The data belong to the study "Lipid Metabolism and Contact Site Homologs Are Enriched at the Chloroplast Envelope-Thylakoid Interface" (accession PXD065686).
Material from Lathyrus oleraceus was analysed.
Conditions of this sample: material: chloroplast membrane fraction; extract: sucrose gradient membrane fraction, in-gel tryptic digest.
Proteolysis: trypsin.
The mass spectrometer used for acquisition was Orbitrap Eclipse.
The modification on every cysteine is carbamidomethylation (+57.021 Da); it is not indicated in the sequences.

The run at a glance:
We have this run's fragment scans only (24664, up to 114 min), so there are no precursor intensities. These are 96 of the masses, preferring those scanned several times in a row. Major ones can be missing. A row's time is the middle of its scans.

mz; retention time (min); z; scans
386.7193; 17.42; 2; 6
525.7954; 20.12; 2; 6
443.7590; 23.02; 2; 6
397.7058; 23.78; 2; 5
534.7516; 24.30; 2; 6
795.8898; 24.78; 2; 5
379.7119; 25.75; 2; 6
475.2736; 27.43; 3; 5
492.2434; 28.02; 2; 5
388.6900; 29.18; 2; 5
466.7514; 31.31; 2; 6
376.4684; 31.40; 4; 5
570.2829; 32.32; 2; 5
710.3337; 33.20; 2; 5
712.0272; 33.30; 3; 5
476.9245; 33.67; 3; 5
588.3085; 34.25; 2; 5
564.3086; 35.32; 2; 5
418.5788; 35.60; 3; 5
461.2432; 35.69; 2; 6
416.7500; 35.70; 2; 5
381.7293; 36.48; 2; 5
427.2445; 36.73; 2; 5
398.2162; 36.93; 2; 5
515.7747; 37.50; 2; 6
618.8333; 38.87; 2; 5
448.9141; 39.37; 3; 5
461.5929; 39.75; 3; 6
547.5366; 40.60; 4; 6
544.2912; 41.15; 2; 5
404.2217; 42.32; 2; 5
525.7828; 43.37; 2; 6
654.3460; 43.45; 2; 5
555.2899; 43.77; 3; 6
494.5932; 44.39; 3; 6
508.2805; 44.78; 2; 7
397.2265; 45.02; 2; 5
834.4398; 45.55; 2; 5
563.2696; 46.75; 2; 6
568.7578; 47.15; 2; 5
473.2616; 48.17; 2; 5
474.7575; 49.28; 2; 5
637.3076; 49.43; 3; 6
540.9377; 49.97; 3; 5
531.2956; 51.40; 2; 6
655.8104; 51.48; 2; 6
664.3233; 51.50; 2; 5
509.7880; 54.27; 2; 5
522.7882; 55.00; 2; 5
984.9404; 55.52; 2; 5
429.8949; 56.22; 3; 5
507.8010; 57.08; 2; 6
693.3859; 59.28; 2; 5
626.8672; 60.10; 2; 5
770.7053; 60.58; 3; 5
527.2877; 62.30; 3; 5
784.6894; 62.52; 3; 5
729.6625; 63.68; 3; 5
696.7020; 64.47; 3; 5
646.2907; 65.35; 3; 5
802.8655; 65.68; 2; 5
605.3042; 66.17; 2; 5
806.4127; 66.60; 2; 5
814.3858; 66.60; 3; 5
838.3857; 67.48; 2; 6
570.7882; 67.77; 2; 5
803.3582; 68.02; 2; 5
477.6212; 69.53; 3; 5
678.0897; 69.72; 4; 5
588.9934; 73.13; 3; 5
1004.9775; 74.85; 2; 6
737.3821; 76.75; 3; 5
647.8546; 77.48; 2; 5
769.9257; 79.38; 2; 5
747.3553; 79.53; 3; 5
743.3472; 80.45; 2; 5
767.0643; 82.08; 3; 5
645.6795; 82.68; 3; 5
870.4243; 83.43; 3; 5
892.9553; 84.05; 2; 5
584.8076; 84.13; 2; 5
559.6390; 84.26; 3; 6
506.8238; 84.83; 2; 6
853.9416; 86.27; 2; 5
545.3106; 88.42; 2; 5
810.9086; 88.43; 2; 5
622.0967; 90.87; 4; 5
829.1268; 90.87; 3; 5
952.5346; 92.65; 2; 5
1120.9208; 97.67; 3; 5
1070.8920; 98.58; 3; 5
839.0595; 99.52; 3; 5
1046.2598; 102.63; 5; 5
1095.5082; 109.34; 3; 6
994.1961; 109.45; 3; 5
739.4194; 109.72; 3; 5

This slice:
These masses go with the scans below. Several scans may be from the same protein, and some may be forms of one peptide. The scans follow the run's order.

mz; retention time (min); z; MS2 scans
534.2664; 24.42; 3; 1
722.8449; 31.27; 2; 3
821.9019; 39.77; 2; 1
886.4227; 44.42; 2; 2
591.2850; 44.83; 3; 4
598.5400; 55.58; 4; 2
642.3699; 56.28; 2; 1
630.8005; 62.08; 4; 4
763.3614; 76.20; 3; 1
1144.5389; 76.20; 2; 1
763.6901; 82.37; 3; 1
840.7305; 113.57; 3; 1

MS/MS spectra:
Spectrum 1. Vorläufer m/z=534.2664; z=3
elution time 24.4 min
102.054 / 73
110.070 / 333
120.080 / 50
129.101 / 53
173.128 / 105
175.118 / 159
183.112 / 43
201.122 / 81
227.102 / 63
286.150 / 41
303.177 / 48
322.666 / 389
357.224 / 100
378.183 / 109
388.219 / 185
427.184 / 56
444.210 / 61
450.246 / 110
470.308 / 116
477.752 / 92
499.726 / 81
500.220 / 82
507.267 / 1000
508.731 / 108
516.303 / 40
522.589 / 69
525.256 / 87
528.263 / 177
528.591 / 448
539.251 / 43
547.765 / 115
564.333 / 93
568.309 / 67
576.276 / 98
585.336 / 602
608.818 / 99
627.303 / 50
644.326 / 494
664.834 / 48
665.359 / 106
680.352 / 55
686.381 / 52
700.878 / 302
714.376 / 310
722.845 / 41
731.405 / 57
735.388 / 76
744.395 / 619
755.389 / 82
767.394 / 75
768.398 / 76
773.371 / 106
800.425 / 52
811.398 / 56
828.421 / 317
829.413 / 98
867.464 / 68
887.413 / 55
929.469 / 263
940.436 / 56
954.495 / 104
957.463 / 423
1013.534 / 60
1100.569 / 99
Call: RTVLDENEHGFQR
P(correct): 0.99
Peaks accounted for:
y4: 507.27
b5: 585.34
y5: 644.33
p-17^3+: 528.59
b8: 957.46
y5^2+: 322.67
Imm-H: 110.07
b7: 828.42
b6: 714.38
a8: 929.47
p-18^3+: 528.26
y1: 175.12
b4: 470.31
b9^2+: 547.77
y3: 450.25
y6-18^2+: 378.18
y8^2+: 508.73
y6: 773.37
internal TV-28: 173.13
b3: 357.22
b10^2+: 576.28
y8-17^2+: 500.22
y8-18^2+: 499.73
internal TV: 201.12
Imm-E: 102.05
b5-17: 568.31
y7^2+: 444.21
b8-17: 940.44
b7-17: 811.40
y7: 887.41
a6: 686.38
a7: 800.43
y5-17: 627.30
Imm-F: 120.08
y2: 303.18
internal TV-18: 183.11
b9-17^2+: 539.25
y12^2+: 722.85
y2-17: 286.15

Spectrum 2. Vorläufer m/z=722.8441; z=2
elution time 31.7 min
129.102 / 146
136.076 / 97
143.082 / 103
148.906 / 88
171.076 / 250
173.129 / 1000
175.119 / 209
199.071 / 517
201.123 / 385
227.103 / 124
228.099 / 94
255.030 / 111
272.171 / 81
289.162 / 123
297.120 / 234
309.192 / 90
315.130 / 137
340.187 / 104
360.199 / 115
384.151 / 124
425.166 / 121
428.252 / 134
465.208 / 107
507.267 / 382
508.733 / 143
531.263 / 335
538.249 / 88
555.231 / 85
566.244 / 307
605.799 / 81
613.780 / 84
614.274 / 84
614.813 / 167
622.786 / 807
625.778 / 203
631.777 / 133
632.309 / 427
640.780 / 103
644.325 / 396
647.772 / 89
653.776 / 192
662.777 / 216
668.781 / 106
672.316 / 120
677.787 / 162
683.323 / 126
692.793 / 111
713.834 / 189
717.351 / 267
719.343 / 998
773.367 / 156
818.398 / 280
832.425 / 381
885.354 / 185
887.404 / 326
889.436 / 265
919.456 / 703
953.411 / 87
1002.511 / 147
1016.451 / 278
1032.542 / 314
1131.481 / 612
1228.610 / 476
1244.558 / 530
Compared with scan 1, the neutral mass is about 156.10 Da lighter. The peaks in common include that scan's y1, y4, y5, y6, y7 and y8^2+. Shifted by that mass: that scan's b3 to 201.12 (b2 here), b7 to 672.32 (b6 here).
Call: TVLDENEHGFQR
P(correct): 0.99
Peaks accounted for:
a2: 173.13
y10^2+: 622.79
y9: 1131.48
y10: 1244.56
y5: 644.33
b2: 201.12
y4: 507.27
y7: 887.40
y9^2+: 566.24
y8: 1016.45
y1: 175.12
p-18^2+: 713.83
y6: 773.37
y8^2+: 508.73
b6: 672.32
y10-18^2+: 613.78
y10-17^2+: 614.27

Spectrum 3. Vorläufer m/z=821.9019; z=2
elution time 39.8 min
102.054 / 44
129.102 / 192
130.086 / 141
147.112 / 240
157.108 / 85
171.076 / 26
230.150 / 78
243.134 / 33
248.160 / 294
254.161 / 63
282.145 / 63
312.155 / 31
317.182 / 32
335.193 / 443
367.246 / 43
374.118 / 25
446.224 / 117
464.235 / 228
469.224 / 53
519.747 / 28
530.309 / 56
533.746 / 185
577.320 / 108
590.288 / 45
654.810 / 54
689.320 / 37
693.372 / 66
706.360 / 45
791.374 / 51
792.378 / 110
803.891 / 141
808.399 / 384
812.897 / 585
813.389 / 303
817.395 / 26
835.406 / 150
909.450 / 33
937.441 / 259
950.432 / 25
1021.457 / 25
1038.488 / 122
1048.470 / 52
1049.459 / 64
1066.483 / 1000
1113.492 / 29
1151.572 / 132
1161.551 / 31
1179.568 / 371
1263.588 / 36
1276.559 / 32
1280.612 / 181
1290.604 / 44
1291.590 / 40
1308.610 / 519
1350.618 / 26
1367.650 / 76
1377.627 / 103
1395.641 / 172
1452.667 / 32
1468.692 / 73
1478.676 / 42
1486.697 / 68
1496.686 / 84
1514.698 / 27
Call: RPIYYDEEIESTK
P(correct): 0.99
Peaks accounted for:
b8: 1066.48
p-18^2+: 812.90
b10: 1308.61
y3: 335.19
b6: 808.40
b9: 1179.57
p-17^2+: 813.39
y2: 248.16
b7: 937.44
y1: 147.11
y4: 464.24
y1-18: 129.10
b8^2+: 533.75
a10: 1280.61
b11: 1395.64
y7: 835.41
y1-17: 130.09
a9: 1151.57
a8: 1038.49
y4-18: 446.22
y5: 577.32
b11-18: 1377.63
b12: 1496.69
y2-18: 230.15
a11: 1367.65
y12-18: 1468.69
y12: 1486.70
b5: 693.37
b8-17: 1049.46
b2: 254.16
b4: 530.31
b10^2+: 654.81
b7^2+: 469.22
b8-18: 1048.47
b6-17: 791.37
b9^2+: 590.29
y6: 706.36
b10-18: 1290.60
Imm-E: 102.05
b3: 367.25
b12-18: 1478.68
b10-17: 1291.59
b11-18^2+: 689.32
internal EI: 243.13
a7: 909.45
y3-18: 317.18
y10: 1276.56
b9-18: 1161.55
y9: 1113.49
y7-18: 817.40
internal DEE: 374.12
y8: 950.43

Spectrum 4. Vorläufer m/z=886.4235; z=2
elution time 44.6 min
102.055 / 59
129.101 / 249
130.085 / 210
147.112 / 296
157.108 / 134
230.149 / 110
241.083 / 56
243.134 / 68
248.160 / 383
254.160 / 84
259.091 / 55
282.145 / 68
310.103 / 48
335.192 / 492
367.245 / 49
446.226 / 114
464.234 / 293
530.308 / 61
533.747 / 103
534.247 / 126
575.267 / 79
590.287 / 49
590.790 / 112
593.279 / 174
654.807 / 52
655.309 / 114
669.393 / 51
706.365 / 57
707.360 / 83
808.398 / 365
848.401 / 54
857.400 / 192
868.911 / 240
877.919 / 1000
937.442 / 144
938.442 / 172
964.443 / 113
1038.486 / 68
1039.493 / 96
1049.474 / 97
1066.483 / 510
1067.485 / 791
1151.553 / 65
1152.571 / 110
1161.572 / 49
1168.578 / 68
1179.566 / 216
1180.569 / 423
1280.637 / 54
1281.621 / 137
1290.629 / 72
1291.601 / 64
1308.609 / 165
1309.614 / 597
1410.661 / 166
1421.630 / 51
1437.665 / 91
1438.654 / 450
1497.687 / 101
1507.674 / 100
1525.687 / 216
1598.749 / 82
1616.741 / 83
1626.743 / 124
Call: RPIYYDEEIEESTK
P(correct): 0.99
Peaks accounted for:
b8: 1066.48
y3: 335.19
y2: 248.16
b6: 808.40
y1: 147.11
y4: 464.23
y1-18: 129.10
b9: 1179.57
y1-17: 130.09
y5: 593.28
b7 isotope: 938.44
b10: 1308.61
b7: 937.44
b8^2+ isotope: 534.25
y4-18: 446.23
y8: 964.44
y2-18: 230.15
b8^2+: 533.75
b2: 254.16
y5-18: 575.27
a8: 1038.49
internal EI: 243.13
b4: 530.31
Imm-E: 102.06
y6: 706.37
internal EE-18: 241.08
internal EE: 259.09
b10^2+: 654.81
b9^2+: 590.29
b3: 367.25

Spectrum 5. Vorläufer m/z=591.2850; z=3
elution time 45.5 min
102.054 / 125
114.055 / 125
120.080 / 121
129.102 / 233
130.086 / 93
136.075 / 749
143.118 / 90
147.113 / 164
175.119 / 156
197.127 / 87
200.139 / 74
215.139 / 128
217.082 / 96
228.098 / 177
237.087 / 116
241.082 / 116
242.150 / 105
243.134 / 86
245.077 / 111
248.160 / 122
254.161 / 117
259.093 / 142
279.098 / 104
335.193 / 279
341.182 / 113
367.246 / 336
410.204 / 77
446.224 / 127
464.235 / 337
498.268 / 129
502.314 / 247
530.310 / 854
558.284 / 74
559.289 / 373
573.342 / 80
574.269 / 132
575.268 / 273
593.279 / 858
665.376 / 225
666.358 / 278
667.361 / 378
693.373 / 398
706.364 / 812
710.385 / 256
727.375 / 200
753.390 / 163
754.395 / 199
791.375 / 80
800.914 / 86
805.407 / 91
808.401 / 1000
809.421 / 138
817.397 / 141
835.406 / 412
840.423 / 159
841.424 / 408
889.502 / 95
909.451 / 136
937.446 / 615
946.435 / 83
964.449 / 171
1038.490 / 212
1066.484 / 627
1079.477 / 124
Same neutral mass as scan 4, in a different charge state. The peaks in common include scan 4's b8, y1, y2, y3, y4, y5, y6 and y8.
Call: RPIYYDEEIEESTK
P(correct): 0.99
Peaks accounted for:
b6: 808.40
y5: 593.28
b4: 530.31
y6: 706.36
Imm-Y: 136.08
b8: 1066.48
b7: 937.45
y7: 835.41
b5: 693.37
y4: 464.24
b3: 367.25
y3: 335.19
y5-18: 575.27
a4: 502.31
y1-18: 129.10
a5: 665.38
a8: 1038.49
y8: 964.45
y1: 147.11
b3-18^2+: 175.12
internal EE: 259.09
y7-18: 817.40
a7: 909.45
internal EI-28: 215.14
y4-18: 446.22
Imm-E: 102.05
y9: 1079.48
y2: 248.16
b2: 254.16
internal EE-18: 241.08
internal DE: 245.08
internal YD: 279.10
internal ES: 217.08
y1-17: 130.09
internal EI: 243.13
y8-18: 946.44
b6-17: 791.38

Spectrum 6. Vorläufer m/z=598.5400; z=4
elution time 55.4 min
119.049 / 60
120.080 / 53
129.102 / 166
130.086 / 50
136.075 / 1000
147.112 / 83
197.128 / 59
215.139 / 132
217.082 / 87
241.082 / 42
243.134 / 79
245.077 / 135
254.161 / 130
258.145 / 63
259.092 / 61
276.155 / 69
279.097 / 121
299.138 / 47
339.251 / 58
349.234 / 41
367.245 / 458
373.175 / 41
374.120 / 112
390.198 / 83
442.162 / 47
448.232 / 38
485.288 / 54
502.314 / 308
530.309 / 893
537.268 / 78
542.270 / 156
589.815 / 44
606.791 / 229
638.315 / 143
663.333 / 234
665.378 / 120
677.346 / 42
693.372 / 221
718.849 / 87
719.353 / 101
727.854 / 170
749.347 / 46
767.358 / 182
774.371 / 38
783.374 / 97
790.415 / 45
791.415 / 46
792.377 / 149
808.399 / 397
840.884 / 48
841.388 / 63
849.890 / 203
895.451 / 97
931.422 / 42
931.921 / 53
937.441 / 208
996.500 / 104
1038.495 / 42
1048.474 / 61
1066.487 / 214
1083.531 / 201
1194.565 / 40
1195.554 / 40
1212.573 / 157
Compared with scan 3, this peptide measures about 748.34 Da heavier. Recurring here: that scan's b2, b3, b4, b5, b6, b7, b8 and y1. Moved by the same mass: scan 3's y2 to 996.50 (y8 here), y3 to 1083.53 (y9 here), y4 to 1212.57 (y10 here).
Call: RPIYYDEEIESTKETFNEK
P(correct): 0.99
Peaks accounted for:
Imm-Y: 136.08
b4: 530.31
b3: 367.25
b6: 808.40
a4: 502.31
y11^2+: 663.33
y10^2+: 606.79
b5: 693.37
b8: 1066.49
b7: 937.44
y14^2+: 849.89
y9: 1083.53
y6: 767.36
y12^2+: 727.85
y1-18: 129.10
y10: 1212.57
y9^2+: 542.27
y13^2+: 792.38
y5: 638.32
internal DE: 245.08
internal EI-28: 215.14
b2: 254.16
internal YD: 279.10
a5: 665.38
internal DEE: 374.12
y8: 996.50
y12-18^2+ isotope: 719.35
y7: 895.45
y13-18^2+: 783.37
internal ES: 217.08
y12-18^2+: 718.85
y3: 390.20
y1: 147.11
internal EI: 243.13
y4: 537.27
y2: 276.16
y14-18^2+ isotope: 841.39
y2-18: 258.15
internal EE: 259.09
b8-18: 1048.47
a3: 339.25
y15^2+ isotope: 931.92
Imm-F: 120.08
y1-17: 130.09
y14-18^2+: 840.88
internal YYD: 442.16
y6-18: 749.35
internal EE-18: 241.08
a8: 1038.50
y15^2+: 931.42
b3-18: 349.23
y3-17: 373.18
y10-18: 1194.57
y10-17: 1195.55
y7^2+: 448.23

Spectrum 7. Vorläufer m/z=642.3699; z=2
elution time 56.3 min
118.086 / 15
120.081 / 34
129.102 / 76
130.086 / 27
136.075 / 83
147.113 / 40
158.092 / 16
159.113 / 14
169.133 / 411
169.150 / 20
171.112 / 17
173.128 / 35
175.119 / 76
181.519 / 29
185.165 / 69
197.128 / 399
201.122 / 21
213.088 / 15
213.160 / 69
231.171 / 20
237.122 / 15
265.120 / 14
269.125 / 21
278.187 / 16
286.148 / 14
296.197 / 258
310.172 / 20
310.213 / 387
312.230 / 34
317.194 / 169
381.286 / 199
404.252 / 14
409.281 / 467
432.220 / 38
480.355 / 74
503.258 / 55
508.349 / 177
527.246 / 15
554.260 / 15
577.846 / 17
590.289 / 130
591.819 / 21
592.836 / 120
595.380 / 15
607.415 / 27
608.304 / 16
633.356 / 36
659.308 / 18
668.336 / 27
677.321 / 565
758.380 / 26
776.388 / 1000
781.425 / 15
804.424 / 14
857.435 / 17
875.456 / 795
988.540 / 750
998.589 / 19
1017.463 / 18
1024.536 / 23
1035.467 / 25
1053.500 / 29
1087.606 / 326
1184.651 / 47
Call: VPVLVVSSADAAR
P(correct): 0.99
Peaks accounted for:
y8: 776.39
y9: 875.46
y10: 988.54
y7: 677.32
b4: 409.28
a2: 169.13
b2: 197.13
internal PVL: 310.21
y11: 1087.61
b3: 296.20
a4: 381.29
b5: 508.35
y3: 317.19
y6: 590.29
y12^2+: 592.84
y1: 175.12
a5: 480.36
internal VL-28: 185.17
internal VL: 213.16
y5: 503.26
y4: 432.22
internal VLV: 312.23
b6: 607.42
y8-18: 758.38
y7-18: 659.31
b3-18: 278.19
y1-17: 158.09
internal PVLVVS: 595.38

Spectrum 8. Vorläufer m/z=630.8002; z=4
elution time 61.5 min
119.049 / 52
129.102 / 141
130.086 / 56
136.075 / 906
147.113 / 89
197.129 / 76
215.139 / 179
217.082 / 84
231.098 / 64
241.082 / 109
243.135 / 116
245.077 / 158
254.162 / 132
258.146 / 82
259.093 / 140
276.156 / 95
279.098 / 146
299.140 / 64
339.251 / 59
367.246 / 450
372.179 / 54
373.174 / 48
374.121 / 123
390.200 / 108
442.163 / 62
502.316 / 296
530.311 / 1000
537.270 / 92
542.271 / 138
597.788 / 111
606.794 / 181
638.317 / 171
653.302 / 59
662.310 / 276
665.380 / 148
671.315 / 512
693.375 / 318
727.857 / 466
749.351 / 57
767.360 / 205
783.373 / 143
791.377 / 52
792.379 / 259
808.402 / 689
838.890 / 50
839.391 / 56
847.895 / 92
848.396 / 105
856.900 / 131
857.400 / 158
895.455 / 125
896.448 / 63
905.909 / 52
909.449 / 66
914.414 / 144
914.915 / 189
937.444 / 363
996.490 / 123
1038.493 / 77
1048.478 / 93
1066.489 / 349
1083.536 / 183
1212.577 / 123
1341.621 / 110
Against scan 5, the neutral mass is about 748.34 Da heavier. Recurring here: that scan's b2, b3, b4, b5, b6, b7, b8 and y1. Moved by the same mass: scan 5's y3 to 1083.54 (y9 here), y4 to 1212.58 (y10 here), y5 to 1341.62 (y11 here).
Call: RPIYYDEEIEESTKETFNEK
P(correct): 0.99
Peaks accounted for:
b4: 530.31
Imm-Y: 136.08
b6: 808.40
y11^2+: 671.32
y12^2+: 727.86
b3: 367.25
b7: 937.44
b8: 1066.49
b5: 693.38
a4: 502.32
y11-18^2+: 662.31
y13^2+: 792.38
y6: 767.36
y15^2+ isotope: 914.92
y9: 1083.54
y10^2+: 606.79
internal EI-28: 215.14
y5: 638.32
y14^2+ isotope: 857.40
internal DE: 245.08
a5: 665.38
internal YD: 279.10
y15^2+: 914.41
y13-18^2+: 783.37
y1-18: 129.10
internal EE: 259.09
y9^2+: 542.27
b2: 254.16
y14^2+: 856.90
y7: 895.46
internal DEE: 374.12
y10: 1212.58
internal EI: 243.14
y10-18^2+: 597.79
y11: 1341.62
internal EE-18: 241.08
y3: 390.20
y14-18^2+ isotope: 848.40
y2: 276.16
b8-18: 1048.48
y14-18^2+: 847.90
y4: 537.27
y1: 147.11
internal ES: 217.08
y2-18: 258.15
a8: 1038.49
a7: 909.45
internal ET: 231.10
internal YYD: 442.16
a3: 339.25
y6-18: 749.35
y1-17: 130.09
internal EEI: 372.18
b6-17: 791.38
y15-17^2+: 905.91
y3-17: 373.17

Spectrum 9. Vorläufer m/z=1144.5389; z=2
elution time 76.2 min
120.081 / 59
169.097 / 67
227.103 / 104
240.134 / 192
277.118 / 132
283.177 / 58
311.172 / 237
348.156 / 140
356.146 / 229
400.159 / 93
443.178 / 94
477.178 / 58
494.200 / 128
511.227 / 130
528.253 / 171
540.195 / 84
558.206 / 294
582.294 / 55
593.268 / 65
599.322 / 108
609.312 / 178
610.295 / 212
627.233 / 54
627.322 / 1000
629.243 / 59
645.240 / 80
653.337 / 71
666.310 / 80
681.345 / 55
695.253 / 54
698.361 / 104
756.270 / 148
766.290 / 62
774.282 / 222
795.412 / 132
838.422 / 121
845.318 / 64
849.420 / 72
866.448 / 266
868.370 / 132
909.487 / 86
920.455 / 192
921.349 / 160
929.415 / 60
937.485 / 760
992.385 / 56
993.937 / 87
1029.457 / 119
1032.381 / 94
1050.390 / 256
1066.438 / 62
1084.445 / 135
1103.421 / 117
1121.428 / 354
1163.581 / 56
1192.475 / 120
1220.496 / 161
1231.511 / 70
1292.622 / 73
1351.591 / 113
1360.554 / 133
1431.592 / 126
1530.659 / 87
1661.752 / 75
Call: GNNNKVPAAAPEESDSEFEAVI
P(correct): 0.99
Peaks accounted for:
b6: 627.32
b10: 937.49
internal PEESD: 558.21
b9: 866.45
internal PAAA: 311.17
internal PEE: 356.15
b6-17: 610.30
internal PAA: 240.13
b10-17: 920.46
b6-18: 609.31
b5: 528.25
internal FEA: 348.16
b8: 795.41
internal EF: 277.12
b5-17: 511.23
b20^2+: 1029.46
y12: 1351.59
a6: 599.32
internal PE: 227.10
internal PEES: 443.18
b4: 400.16
b19^2+: 993.94
a10: 909.49
internal PEESDS: 645.24
y16: 1661.75
b13: 1292.62
b9-17: 849.42
internal PA: 169.10
b18^2+: 929.42
Imm-F: 120.08
b12: 1163.58
b12^2+: 582.29

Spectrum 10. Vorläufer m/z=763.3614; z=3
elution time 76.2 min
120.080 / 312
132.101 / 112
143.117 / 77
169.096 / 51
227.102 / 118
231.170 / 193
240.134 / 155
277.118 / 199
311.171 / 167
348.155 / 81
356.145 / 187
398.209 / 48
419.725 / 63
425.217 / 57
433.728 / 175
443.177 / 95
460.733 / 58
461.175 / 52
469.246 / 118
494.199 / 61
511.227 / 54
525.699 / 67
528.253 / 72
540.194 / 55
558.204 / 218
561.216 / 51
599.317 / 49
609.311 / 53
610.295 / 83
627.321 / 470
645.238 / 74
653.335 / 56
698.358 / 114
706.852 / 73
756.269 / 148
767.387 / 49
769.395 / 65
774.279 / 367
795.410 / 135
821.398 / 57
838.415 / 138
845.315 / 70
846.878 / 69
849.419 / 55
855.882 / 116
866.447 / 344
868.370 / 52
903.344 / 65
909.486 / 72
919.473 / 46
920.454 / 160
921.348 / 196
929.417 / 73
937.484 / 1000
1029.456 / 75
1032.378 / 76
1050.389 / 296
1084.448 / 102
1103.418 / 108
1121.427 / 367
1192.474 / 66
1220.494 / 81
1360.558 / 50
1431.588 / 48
Same neutral mass as scan 9, in a different charge state and at about the same time. The peaks in common include scan 9's b5, b6, b8, b9, b10, b18^2+ and b20^2+.
Call: GNNNKVPAAAPEESDSEFEAVI
P(correct): 0.90
Peaks accounted for:
b10: 937.48
b6: 627.32
b9: 866.45
Imm-F: 120.08
internal PEESD: 558.20
internal EF: 277.12
y2: 231.17
internal PEE: 356.15
b9^2+: 433.73
internal PAAA: 311.17
b10-17: 920.45
internal PAA: 240.13
b8: 795.41
internal PE: 227.10
b10^2+: 469.25
b17^2+: 855.88
y1: 132.10
internal PEES: 443.18
b6-17: 610.30
internal FEA: 348.16
b20^2+: 1029.46
internal PEESDS: 645.24
b18^2+: 929.42
b5: 528.25
a10: 909.49
b17-18^2+: 846.88
b10-17^2+: 460.73
b9-17^2+: 425.22
b9-17: 849.42
b5-17: 511.23
b6-18: 609.31
internal PA: 169.10
b8^2+: 398.21
b10-18: 919.47

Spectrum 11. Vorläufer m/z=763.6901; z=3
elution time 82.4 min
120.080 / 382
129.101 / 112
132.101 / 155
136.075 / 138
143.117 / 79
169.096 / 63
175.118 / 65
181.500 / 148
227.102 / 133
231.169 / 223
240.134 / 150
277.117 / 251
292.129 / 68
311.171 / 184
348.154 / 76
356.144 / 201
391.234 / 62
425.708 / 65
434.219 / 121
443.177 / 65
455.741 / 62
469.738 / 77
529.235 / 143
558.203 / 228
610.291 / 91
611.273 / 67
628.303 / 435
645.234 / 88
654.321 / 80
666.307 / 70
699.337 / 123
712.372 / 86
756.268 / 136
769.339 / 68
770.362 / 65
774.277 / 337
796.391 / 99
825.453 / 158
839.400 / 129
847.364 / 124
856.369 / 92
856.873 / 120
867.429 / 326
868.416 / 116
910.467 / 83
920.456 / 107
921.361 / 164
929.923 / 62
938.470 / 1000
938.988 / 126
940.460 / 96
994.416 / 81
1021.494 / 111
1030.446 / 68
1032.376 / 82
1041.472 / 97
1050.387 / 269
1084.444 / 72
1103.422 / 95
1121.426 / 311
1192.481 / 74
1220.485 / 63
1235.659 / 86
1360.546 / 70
Call: GN(deam)NNKVPAAAPEESDSEFEAVI
P(correct): 0.35
Runners-up: GNN(deam)NKVPAAAPEESDSEFEAVI [0.30]; GNNN(deam)KVPAAAPEESDSEFEAVI [0.25]
The peaks do not settle the modification site.
Peaks accounted for (first sequence):
b10: 938.47
b6: 628.30
Imm-F: 120.08
b9: 867.43
internal PEESD: 558.20
y2: 231.17
internal PEE: 356.14
internal PAAA: 311.17
y1: 132.10
internal PAA: 240.13
b5: 529.24
b17-18^2+: 847.36
b9^2+: 434.22
b17^2+ isotope: 856.87
b10-18: 920.46
b8: 796.39
b17^2+: 856.37
b6-18: 610.29
internal PEESDS: 645.23
a10: 910.47
b19^2+: 994.42
b10^2+: 469.74
internal FEA: 348.15
b6-17: 611.27
b9-17^2+: 425.71
internal PEES: 443.18

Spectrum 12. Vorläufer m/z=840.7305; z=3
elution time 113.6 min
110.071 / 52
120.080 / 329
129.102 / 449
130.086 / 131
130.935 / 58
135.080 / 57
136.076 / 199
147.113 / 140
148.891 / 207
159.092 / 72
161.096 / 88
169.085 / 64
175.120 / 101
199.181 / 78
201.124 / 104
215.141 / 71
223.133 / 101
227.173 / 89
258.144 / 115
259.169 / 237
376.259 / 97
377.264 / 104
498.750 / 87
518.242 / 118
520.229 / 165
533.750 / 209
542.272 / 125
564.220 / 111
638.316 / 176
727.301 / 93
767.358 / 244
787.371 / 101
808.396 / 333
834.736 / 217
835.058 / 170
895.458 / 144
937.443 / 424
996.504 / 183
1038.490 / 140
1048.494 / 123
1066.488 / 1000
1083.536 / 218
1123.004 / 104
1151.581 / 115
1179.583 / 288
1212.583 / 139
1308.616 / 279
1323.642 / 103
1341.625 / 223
The same neutral mass as scan 8, in a different charge state, but 52 min later. Recurring here: that scan's y1, y5, y6, y7, y9, y9^2+, y10 and y11.
Call: RPIYYDEEIEESTKETFNEK
P(correct): 0.99
Peaks accounted for:
b8: 1066.49
y1-18: 129.10
b7: 937.44
b6: 808.40
Imm-F: 120.08
b9: 1179.58
b10: 1308.62
y6: 767.36
y11: 1341.63
y9: 1083.54
p-18^3+: 834.74
b8^2+: 533.75
Imm-Y: 136.08
y8: 996.50
y5: 638.32
p-17^3+: 835.06
y7: 895.46
y1: 147.11
a8: 1038.49
y10: 1212.58
y1-17: 130.09
y9^2+: 542.27
b8-18: 1048.49
a9: 1151.58
y2-18: 258.14
b3-18^2+: 175.12
y8^2+: 498.75

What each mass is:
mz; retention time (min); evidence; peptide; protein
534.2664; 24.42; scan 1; RTVLDENEHGFQR; Uncharacterized protein (A0A9D5AKI6)
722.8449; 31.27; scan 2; TVLDENEHGFQR; Uncharacterized protein (A0A9D5AKI6)
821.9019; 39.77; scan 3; RPIYYDEEIESTK; a variant or close relative of Uncharacterized protein (A0A9D5AKI6)
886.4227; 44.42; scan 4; RPIYYDEEIEESTK; Uncharacterized protein (A0A9D5AKI6)
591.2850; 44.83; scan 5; RPIYYDEEIEESTK; Uncharacterized protein (A0A9D5AKI6)
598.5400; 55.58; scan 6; RPIYYDEEIESTKETFNEK; a variant or close relative of Uncharacterized protein (A0A9D5AKI6)
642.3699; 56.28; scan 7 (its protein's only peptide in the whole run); VPVLVVSSADAAR; Uncharacterized protein (A0A9D4VM87) (rests on one peptide)
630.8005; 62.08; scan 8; RPIYYDEEIEESTKETFNEK; Uncharacterized protein (A0A9D5AKI6)
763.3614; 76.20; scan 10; GNNNKVPAAAPEESDSEFEAVI; Uncharacterized protein (A0A9D5AKI6)
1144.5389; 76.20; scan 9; GNNNKVPAAAPEESDSEFEAVI; Uncharacterized protein (A0A9D5AKI6)
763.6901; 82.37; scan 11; GN(deam)NNKVPAAAPEESDSEFEAVI (site uncertain); Uncharacterized protein (A0A9D5AKI6)
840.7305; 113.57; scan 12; RPIYYDEEIEESTKETFNEK; Uncharacterized protein (A0A9D5AKI6)

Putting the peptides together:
- Scans 1, 2, 3, 4, 5, 6, 8, 9, 10, 11 and 12: 7 peptides of Uncharacterized protein (KIW84_040770, A0A9D5AKI6) or of its close relatives.